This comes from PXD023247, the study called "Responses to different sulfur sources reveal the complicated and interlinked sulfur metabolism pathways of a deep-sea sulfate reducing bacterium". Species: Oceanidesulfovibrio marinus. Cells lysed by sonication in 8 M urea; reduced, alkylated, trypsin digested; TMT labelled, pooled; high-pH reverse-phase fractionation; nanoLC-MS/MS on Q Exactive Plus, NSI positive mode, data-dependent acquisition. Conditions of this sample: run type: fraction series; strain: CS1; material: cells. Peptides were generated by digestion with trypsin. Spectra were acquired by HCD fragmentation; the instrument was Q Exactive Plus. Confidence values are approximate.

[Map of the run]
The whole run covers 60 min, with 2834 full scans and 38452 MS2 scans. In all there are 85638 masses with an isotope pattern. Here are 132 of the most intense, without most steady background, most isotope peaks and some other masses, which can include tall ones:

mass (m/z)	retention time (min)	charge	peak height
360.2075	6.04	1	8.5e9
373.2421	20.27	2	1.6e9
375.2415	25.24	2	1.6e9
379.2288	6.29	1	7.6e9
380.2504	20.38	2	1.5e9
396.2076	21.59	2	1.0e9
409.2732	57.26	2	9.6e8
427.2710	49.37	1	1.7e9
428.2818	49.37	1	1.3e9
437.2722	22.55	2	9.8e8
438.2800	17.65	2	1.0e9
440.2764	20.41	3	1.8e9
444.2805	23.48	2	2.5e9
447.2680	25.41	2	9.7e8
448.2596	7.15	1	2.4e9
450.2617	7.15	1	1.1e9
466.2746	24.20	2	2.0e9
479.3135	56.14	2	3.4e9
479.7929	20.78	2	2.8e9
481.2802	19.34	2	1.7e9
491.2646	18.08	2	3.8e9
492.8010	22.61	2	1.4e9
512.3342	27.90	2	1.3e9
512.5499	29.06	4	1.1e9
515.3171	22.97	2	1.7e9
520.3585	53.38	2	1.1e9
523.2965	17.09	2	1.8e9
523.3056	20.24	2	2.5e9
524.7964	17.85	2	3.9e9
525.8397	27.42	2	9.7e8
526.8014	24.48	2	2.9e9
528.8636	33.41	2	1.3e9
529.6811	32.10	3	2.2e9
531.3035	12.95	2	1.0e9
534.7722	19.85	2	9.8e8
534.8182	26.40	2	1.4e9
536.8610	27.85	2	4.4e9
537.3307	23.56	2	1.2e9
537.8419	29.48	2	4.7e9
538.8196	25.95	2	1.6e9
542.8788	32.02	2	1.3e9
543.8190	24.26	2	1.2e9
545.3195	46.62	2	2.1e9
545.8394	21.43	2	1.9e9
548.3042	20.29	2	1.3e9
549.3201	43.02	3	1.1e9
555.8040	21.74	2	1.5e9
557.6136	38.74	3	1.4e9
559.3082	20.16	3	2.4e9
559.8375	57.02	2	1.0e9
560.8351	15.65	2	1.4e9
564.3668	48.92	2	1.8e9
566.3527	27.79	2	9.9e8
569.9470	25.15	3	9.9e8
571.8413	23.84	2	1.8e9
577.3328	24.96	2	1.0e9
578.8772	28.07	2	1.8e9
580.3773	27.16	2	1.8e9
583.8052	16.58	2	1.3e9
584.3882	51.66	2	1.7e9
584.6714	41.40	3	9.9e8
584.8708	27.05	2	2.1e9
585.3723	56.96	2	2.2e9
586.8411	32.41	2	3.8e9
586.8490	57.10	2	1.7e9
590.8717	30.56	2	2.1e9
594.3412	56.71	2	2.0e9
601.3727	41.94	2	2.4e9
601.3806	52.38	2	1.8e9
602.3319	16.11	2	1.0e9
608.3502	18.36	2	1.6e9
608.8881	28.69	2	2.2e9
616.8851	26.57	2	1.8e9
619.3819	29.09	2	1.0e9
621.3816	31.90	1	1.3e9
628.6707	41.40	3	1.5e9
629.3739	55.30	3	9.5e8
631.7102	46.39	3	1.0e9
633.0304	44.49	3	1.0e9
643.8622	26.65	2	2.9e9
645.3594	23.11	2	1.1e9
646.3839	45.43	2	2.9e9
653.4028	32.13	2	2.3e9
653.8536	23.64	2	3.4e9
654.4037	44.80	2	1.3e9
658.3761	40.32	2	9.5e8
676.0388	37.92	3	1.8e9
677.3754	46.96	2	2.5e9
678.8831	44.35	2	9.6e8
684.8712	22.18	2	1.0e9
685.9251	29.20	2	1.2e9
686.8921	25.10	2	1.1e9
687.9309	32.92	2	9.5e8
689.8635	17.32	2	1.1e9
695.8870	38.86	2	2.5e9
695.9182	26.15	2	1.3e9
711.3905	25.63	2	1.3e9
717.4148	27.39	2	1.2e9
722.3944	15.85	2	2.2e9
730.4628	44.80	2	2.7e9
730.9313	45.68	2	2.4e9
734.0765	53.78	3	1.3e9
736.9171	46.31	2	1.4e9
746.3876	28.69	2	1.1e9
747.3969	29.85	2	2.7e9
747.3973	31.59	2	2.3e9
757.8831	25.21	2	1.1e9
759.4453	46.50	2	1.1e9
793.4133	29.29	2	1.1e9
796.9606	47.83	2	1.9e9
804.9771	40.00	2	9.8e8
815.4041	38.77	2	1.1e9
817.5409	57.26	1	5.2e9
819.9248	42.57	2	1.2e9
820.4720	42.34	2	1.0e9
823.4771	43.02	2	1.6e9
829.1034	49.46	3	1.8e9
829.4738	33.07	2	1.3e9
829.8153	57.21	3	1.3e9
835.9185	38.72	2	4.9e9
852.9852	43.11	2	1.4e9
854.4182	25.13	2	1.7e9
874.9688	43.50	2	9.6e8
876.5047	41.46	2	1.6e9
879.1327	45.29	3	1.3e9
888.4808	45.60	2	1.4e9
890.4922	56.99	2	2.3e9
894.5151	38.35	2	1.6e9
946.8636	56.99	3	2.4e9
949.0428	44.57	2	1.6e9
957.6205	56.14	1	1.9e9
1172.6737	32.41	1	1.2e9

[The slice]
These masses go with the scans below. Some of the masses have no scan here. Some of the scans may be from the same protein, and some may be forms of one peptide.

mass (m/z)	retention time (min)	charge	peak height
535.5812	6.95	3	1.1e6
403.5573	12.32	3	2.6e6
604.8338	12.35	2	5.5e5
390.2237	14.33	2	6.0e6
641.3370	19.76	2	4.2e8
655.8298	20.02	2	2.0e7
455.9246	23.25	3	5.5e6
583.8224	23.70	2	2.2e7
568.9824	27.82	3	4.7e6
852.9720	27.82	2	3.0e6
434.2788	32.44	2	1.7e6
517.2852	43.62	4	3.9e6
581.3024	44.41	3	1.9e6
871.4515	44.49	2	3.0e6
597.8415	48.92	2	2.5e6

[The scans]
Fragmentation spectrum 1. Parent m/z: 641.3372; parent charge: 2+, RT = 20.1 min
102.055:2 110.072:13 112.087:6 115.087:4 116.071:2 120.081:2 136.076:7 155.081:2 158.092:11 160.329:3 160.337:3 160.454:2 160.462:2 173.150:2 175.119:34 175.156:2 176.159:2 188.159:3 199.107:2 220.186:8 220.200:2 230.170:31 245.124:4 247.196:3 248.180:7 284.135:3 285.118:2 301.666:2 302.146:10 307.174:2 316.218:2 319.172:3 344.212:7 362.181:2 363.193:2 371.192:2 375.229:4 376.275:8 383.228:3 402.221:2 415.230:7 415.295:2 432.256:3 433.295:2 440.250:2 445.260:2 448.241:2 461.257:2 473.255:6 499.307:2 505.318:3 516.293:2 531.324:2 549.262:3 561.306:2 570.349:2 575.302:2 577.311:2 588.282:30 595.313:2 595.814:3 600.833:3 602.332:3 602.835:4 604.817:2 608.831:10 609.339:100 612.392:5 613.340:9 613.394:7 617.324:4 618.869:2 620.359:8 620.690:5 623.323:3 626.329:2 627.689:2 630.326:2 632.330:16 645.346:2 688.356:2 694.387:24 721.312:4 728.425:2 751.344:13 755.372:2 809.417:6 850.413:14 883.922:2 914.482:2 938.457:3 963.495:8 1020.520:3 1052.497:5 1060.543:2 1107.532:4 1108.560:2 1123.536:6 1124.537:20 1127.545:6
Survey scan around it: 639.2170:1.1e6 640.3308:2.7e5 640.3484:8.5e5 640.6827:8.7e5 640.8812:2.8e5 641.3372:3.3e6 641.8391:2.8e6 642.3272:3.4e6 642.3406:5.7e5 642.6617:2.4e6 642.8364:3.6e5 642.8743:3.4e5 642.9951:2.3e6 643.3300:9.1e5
Peptide candidates:
1. (tmt)-NEDYVIGSR [confident]
Fragment assignments:
175.119 → y1
230.170 → whole tag
588.282 → b3
694.387 → y6
632.330 → prec-H2O^2
850.413 → b5
751.344 → b4
158.092 → y1-NH3
302.146 → y3-NH3
963.495 → b6
136.076 → Y immonium
344.212 → b1
415.230 → y4-NH3
473.255 → b2
112.087 → R-NH3 immonium
809.417 → y7
245.124 → y2-NH3
1020.520 → b7
432.256 → y4
319.172 → y3
938.457 → y8
531.324 → y5
316.218 → a1
445.260 → a2
102.055 → E immonium

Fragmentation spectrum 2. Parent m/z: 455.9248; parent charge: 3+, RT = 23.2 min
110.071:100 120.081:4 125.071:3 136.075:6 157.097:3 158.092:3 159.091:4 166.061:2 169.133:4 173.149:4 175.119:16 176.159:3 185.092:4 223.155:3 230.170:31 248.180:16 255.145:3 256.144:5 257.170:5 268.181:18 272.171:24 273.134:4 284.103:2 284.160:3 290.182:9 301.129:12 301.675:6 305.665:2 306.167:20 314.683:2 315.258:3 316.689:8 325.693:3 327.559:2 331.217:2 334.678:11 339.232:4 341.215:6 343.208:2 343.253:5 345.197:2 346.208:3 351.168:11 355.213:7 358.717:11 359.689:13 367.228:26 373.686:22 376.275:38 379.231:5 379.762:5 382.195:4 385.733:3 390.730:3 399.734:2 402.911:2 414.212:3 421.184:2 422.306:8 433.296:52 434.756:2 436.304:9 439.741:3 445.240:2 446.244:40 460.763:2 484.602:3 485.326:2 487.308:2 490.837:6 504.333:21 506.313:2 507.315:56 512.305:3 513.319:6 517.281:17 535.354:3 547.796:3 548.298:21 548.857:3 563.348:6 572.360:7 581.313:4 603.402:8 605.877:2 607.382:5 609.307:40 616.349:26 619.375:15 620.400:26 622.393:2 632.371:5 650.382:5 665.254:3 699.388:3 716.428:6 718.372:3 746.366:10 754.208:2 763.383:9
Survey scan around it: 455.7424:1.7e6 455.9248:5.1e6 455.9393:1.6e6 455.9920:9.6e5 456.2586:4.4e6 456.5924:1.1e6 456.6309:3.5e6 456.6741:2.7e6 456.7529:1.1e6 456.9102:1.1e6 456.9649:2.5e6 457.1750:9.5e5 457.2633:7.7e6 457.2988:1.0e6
Peptide candidates:
1. (tmt)-TDYHIMK(tmt) [confident]
Fragment assignments:
110.071 → H immonium
507.315 → y2
609.307 → b3
446.244 → b2
376.275 → y1
230.170 → whole tag
620.400 → y3
373.686 → b4^2
746.366 → b4
136.075 → Y immonium
379.231 → y4^2
581.313 → a3
414.212 → internal YHI
718.372 → a4
331.217 → b1
460.763 → y5^2
Likely also present: (tmt)-ATDVM(ox)VAGK(tmt) [z=3] - y2 433.296, y3 504.333, b3 517.281, y4 603.402, b4 616.349, b5 763.383

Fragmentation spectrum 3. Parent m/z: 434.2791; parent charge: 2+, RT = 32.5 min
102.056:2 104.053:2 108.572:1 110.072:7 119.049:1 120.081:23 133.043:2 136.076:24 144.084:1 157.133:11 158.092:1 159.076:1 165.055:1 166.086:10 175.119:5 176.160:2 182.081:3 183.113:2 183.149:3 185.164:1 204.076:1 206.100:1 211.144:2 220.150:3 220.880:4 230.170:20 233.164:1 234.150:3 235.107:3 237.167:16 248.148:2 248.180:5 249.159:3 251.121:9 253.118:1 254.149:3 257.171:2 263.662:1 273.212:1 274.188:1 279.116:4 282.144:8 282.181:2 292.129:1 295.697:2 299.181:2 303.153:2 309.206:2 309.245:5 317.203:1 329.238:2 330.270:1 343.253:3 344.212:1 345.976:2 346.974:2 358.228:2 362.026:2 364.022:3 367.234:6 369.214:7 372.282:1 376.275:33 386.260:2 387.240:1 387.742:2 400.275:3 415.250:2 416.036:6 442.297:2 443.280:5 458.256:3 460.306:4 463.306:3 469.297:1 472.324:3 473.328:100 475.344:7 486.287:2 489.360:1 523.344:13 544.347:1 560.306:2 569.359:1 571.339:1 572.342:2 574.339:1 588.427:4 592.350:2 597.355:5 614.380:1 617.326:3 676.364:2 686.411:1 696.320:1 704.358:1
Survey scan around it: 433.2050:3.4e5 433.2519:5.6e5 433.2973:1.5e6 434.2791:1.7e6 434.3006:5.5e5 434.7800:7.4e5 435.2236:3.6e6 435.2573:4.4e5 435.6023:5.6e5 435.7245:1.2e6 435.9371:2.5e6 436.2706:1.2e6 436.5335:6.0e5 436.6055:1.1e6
Peptide candidates: unassigned

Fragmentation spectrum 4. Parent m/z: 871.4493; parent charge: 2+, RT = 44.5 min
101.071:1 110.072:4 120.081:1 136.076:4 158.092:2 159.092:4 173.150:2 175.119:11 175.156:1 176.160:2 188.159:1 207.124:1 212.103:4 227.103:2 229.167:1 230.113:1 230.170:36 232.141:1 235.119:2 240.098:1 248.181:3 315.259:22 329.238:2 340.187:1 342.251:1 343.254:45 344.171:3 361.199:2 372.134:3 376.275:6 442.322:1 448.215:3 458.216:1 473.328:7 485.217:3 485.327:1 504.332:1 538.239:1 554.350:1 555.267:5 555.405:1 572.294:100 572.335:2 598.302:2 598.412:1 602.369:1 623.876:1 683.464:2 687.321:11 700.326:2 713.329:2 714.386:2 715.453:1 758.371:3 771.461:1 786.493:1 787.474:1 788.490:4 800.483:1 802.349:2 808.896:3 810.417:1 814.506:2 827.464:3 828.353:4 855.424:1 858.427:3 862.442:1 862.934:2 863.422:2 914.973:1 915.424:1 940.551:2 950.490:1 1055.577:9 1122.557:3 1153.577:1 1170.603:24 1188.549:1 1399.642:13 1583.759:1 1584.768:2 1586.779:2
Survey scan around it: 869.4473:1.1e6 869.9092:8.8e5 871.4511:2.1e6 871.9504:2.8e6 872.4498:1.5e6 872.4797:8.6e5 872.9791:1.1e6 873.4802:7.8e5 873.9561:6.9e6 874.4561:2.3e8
Peptide candidates:
1. (tmt)-LPNC(cam)LIDDPNWR [confident]
Fragment assignments:
572.294 → y4
343.254 → b1
230.170 → whole tag
1170.603 → b8
315.259 → a1
1399.642 → y11
175.119 → y1
687.321 → y5
1055.577 → b7
555.267 → y4-NH3
212.103 → internal PN
159.092 → W immonium
372.134 → internal PNC(cam)
827.464 → b5
485.217 → internal PNC(cam)L
344.171 → y2-NH3
940.551 → b6
862.934 → prec-NH3^2
700.326 → y11^2
802.349 → y6
361.199 → y2
714.386 → b4
598.302 → internal PNC(cam)LI
158.092 → y1-NH3
713.329 → internal PNC(cam)LID
554.350 → b3
458.216 → y7^2
1153.577 → b8-NH3
915.424 → y7
1188.549 → y9
862.442 → prec-H2O^2

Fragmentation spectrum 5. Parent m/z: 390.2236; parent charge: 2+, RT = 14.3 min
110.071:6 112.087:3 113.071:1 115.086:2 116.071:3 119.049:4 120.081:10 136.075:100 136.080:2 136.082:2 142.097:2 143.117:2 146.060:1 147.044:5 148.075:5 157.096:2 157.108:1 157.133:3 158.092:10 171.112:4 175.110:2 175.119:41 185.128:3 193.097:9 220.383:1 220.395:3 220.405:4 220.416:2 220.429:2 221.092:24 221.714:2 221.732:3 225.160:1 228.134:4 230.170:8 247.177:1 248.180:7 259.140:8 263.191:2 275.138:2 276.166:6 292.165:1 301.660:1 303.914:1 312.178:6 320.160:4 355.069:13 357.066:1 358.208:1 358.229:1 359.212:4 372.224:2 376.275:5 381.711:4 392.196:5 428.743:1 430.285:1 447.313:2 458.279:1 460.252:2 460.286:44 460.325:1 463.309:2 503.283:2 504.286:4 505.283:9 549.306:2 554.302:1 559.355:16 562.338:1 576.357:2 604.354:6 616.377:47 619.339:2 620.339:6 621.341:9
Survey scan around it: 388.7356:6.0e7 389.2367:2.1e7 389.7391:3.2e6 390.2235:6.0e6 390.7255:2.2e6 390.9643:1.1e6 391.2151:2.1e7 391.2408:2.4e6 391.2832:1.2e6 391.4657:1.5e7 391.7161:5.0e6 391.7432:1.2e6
Peptide candidates:
1. YGVAITR [probable]
Fragment assignments:
136.075 → Y immonium
616.377 → y6
460.286 → y4
175.119 → y1
221.092 → b2
559.355 → y5
158.092 → y1-NH3
193.097 → a2
259.140 → y2-NH3
276.166 → y2
504.286 → b5
381.711 → prec-NH3^2
320.160 → b3
171.112 → internal VA
228.134 → internal GVA
112.087 → R-NH3 immonium
185.128 → internal AI
157.133 → internal AI-CO
143.117 → internal VA-CO
372.224 → y3-NH3
157.096 → internal GV
157.108 → y1-H2O
292.165 → a3

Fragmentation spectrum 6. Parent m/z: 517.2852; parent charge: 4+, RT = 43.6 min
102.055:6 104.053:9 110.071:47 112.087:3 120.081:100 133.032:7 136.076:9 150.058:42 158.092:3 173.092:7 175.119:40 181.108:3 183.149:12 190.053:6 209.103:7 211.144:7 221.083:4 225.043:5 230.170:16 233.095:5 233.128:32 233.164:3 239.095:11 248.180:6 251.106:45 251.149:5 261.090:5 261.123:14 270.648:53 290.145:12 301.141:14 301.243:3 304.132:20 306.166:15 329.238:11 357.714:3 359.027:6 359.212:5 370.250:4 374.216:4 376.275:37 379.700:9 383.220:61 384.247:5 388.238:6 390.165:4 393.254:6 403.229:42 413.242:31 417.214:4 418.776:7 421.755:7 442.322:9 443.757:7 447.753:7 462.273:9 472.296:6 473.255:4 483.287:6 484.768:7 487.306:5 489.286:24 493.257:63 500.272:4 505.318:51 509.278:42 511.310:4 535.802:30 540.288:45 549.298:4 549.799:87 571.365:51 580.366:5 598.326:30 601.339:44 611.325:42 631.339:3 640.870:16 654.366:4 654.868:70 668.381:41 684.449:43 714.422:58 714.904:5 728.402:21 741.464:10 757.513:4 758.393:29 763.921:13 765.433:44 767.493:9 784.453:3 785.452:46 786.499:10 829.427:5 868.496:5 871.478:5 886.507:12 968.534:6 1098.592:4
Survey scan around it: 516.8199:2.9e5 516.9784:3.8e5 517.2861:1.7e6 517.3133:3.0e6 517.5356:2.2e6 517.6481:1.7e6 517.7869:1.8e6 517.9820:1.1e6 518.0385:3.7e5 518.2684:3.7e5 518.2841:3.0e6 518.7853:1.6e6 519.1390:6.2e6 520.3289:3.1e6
Peptide candidates:
1. (tmt)-NRPLDC(cam)LPLFAHLDR [confident]
Fragment assignments:
120.081 → F immonium
549.799 → b7^2
654.868 → b9^2
493.257 → b6^2
270.648 → y4^2
110.071 → H immonium
540.288 → y4
611.325 → y5
403.229 → y3
175.119 → y1
413.242 → b5^2
598.326 → b8^2
758.393 → y6
728.402 → b10^2
230.170 → whole tag
306.166 → y5^2
763.921 → b11^2
290.145 → y2
183.149 → internal PL-CO
379.700 → y6^2
211.144 → internal PL
209.103 → internal AH
484.768 → y8^2
968.534 → y8
483.287 → b2-NH3
251.149 → internal HL
871.478 → y7
1098.592 → b7
158.092 → y1-NH3
631.339 → b14^3
112.087 → R-NH3 immonium
181.108 → internal AH-CO

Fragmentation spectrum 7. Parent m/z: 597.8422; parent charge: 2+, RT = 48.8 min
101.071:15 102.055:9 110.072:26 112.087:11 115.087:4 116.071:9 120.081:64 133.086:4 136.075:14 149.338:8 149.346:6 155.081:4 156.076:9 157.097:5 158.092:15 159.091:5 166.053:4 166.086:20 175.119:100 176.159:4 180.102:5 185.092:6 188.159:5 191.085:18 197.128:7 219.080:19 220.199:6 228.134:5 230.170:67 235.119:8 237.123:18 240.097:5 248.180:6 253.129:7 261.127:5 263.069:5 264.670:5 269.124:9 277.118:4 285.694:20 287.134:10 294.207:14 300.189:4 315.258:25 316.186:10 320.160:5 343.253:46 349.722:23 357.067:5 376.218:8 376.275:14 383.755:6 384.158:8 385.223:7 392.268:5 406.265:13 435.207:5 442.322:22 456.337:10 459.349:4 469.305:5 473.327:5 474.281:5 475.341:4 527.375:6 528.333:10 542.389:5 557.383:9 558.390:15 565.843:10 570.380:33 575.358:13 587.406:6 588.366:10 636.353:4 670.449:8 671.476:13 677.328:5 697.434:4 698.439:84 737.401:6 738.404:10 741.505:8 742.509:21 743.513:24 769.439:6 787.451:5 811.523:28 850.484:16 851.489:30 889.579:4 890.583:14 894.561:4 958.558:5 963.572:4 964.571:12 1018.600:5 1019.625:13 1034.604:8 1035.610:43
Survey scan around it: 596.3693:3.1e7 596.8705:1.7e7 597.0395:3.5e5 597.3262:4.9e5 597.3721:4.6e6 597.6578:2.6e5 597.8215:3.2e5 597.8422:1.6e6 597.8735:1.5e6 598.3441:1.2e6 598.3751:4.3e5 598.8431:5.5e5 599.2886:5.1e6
Peptide candidates:
1. (tmt)-LVQQIM(ox)AF [confident]
Fragment assignments:
698.439 → b4
230.170 → whole tag
120.081 → F immonium
343.253 → b1
570.380 → b3
811.523 → b5
315.258 → a1
442.322 → b2
166.086 → y1
237.123 → y2
101.071 → Q immonium
565.843 → prec-CH4SO^2
384.158 → y3
320.160 → y3-CH4SO
958.558 → b6
542.389 → a3
894.561 → b6-CH4SO

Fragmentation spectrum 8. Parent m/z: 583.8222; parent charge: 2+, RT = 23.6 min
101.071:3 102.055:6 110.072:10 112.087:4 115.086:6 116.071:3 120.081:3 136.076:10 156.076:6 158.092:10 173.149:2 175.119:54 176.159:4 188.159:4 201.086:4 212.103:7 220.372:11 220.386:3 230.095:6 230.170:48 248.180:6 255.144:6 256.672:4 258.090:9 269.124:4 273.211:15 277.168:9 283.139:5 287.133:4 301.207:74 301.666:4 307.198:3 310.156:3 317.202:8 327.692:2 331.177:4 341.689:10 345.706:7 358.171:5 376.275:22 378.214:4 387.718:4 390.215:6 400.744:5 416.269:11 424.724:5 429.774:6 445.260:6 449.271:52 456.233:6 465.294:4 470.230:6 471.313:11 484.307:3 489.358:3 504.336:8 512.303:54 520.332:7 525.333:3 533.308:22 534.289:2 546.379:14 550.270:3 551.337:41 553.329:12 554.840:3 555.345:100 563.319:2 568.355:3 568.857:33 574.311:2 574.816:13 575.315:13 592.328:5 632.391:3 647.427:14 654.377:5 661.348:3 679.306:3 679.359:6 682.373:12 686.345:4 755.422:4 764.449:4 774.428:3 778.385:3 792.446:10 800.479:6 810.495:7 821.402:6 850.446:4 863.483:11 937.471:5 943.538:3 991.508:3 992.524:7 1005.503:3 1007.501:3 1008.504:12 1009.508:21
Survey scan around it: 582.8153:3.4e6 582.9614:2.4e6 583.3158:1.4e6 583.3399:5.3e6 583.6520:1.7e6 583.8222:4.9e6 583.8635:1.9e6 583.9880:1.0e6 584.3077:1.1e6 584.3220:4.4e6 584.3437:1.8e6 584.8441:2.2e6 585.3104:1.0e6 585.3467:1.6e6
Peptide candidates:
1. (tmt)-SQFSLAER [confident]
Fragment assignments:
175.119 → y1
230.170 → whole tag
575.315 → y5
574.816 → prec-H2O^2
863.483 → b6
158.092 → y1-NH3
792.446 → b5
317.202 → b1
992.524 → b7
445.260 → b2
102.055 → E immonium
679.359 → b4
358.171 → y3-NH3
592.328 → b3
287.133 → y2-NH3
112.087 → R-NH3 immonium
850.446 → y7
764.449 → a5
774.428 → b5-H2O
661.348 → b4-H2O
120.081 → F immonium
101.071 → Q immonium
Likely also present: (tmt)-SVHEPC(cam)YTGLK(tmt) [z=3] - y1 376.275, b2 416.269, y2 489.358, y3 546.379, b3 553.329, y4 647.427, b4 682.373, y5 810.495

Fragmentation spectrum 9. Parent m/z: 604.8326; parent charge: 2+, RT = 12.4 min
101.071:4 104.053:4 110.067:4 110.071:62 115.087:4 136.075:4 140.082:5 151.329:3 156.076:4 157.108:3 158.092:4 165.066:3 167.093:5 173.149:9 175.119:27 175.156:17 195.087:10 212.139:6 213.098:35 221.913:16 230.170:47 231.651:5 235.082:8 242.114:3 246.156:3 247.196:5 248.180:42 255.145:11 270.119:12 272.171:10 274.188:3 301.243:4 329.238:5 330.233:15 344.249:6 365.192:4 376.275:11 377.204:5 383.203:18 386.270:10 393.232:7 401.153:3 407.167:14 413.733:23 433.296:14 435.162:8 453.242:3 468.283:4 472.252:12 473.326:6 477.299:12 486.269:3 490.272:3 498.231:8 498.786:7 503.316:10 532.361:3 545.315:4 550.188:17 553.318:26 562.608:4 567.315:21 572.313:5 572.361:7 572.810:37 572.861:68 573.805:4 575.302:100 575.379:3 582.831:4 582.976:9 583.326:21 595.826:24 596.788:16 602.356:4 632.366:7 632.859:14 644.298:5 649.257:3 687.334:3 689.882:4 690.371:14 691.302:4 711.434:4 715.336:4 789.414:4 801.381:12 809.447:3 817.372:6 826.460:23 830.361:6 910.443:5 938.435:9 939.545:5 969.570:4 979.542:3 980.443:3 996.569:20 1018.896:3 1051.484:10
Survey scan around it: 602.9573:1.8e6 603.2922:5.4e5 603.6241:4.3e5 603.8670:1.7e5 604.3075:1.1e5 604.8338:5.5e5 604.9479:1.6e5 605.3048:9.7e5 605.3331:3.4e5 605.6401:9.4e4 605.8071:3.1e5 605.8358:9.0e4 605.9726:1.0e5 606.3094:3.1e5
Peptide candidates:
1. (tmt)-RPVEDLGHG [confident]
Fragment assignments:
110.071 → H immonium
230.170 → whole tag
213.098 → y2
595.826 → prec-H2O^2
826.460 → b5
413.733 → b5^2
567.315 → b8^2
996.569 → b7
383.203 → y4
270.119 → y3
386.270 → b1
195.087 → y2-H2O
498.231 → y5
498.786 → b7^2
939.545 → b6
711.434 → b4
365.192 → y4-H2O
979.542 → b7-NH3
490.272 → b7-NH3^2
Likely also present: (tmt)-YYMNHPR [z=2] - y1 175.119, y2 272.171, b3 687.334, b4 801.381, y6 817.372, b5 938.435

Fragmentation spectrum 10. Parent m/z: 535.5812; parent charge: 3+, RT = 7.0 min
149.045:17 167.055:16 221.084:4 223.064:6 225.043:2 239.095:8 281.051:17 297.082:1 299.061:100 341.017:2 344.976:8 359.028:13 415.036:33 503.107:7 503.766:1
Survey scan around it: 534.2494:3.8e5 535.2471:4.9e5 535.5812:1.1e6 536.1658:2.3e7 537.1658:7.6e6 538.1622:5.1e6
Peptide candidates: no confident match

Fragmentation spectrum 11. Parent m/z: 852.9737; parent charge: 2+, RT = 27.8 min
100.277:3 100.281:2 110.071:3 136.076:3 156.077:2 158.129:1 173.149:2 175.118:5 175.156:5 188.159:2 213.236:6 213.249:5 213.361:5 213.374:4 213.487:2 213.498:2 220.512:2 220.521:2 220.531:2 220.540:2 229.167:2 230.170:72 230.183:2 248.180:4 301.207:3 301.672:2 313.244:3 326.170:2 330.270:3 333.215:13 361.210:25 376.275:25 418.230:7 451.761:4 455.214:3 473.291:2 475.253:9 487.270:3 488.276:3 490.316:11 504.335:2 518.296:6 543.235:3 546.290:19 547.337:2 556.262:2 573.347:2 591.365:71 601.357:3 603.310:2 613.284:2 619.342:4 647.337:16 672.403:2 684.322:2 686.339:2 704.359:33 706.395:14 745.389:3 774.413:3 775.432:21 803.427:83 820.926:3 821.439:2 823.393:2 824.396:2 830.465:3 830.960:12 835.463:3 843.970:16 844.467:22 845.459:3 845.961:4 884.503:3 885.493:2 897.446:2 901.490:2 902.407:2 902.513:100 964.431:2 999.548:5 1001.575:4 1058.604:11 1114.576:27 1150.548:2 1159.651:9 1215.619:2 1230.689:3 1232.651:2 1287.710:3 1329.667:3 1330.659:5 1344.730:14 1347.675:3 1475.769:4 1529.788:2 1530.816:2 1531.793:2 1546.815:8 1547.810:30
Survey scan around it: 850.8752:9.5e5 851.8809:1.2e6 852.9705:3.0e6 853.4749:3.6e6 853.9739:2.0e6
Peptide candidates:
1. (tmt)-MGGATGVPVDTNK(tmt) [confident]
Fragment assignments:
902.513 → y6
803.427 → b7
230.170 → whole tag
591.365 → y3
704.359 → b6
1114.576 → b10
361.210 → b1
376.275 → y1
844.467 → prec-H2O^2+i
775.432 → a7
546.290 → b4
843.970 → prec-H2O^2
647.337 → b5
1344.730 → y12
706.395 → y4
333.215 → a1
1058.604 → y8
490.316 → y2
1159.651 → y9
475.253 → b3
418.230 → b2
518.296 → a4
999.548 → b9
619.342 → a5
1001.575 → y7
451.761 → y6^2
1287.710 → y11
1329.667 → b12
884.503 → y6-H2O
1230.689 → y10
473.291 → y2-NH3
1215.619 → b11
885.493 → y6-NH3

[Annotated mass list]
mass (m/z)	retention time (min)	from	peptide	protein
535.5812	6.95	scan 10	unlabelled	-
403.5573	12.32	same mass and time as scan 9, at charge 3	(tmt)-RPVEDLGHG	diguanylate cyclase (A0A6P1ZKE6)
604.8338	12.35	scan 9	(tmt)-RPVEDLGHG	diguanylate cyclase (A0A6P1ZKE6)
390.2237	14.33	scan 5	YGVAITR	MBL fold metallo-hydrolase (A0ABX6NMV6)
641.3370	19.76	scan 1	(tmt)-NEDYVIGSR	MBL fold metallo-hydrolase (A0ABX6NMV6)
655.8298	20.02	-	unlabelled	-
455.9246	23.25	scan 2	(tmt)-TDYHIMK(tmt)	histidine kinase (A0ABX6NIA2)
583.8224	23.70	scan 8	(tmt)-SQFSLAER	diguanylate cyclase (A0A6P1ZKE6)
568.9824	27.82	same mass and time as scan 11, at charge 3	(tmt)-MGGATGVPVDTNK(tmt)	SEL1-like repeat protein (A0ABX6NC54)
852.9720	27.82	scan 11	(tmt)-MGGATGVPVDTNK(tmt)	SEL1-like repeat protein (A0ABX6NC54)
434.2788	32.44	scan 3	unlabelled	-
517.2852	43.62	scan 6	(tmt)-NRPLDC(cam)LPLFAHLDR	Amidoligase (A0ABX6NKA6)
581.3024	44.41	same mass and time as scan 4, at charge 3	(tmt)-LPNC(cam)LIDDPNWR	Amidoligase (A0ABX6NKA6)
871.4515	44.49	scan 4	(tmt)-LPNC(cam)LIDDPNWR	Amidoligase (A0ABX6NKA6)
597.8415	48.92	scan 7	(tmt)-LVQQIM(ox)AF	histidine kinase (A0ABX6NIA2)

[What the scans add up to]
- Scans 1 and 5: 2 peptides of MBL fold metallo-hydrolase (E8L03_16055, A0ABX6NMV6). These scans cover residues 43-49 and 56-64 of its 456 residues.
- Scans 2 and 7: 2 peptides of histidine kinase (E8L03_10945, A0ABX6NIA2). These scans cover residues 431-437 and 571-578 of its 885 residues.
- Scans 4 and 6: 2 peptides of Amidoligase (E8L03_17720, A0ABX6NKA6). These scans cover residues 243-257 and 280-291 of its 345 residues.
- Scans 8 and 9: 2 peptides of diguanylate cyclase (DQK91_03705, A0A6P1ZKE6). These scans cover residues 128-135 and 274-282 of its 282 residues.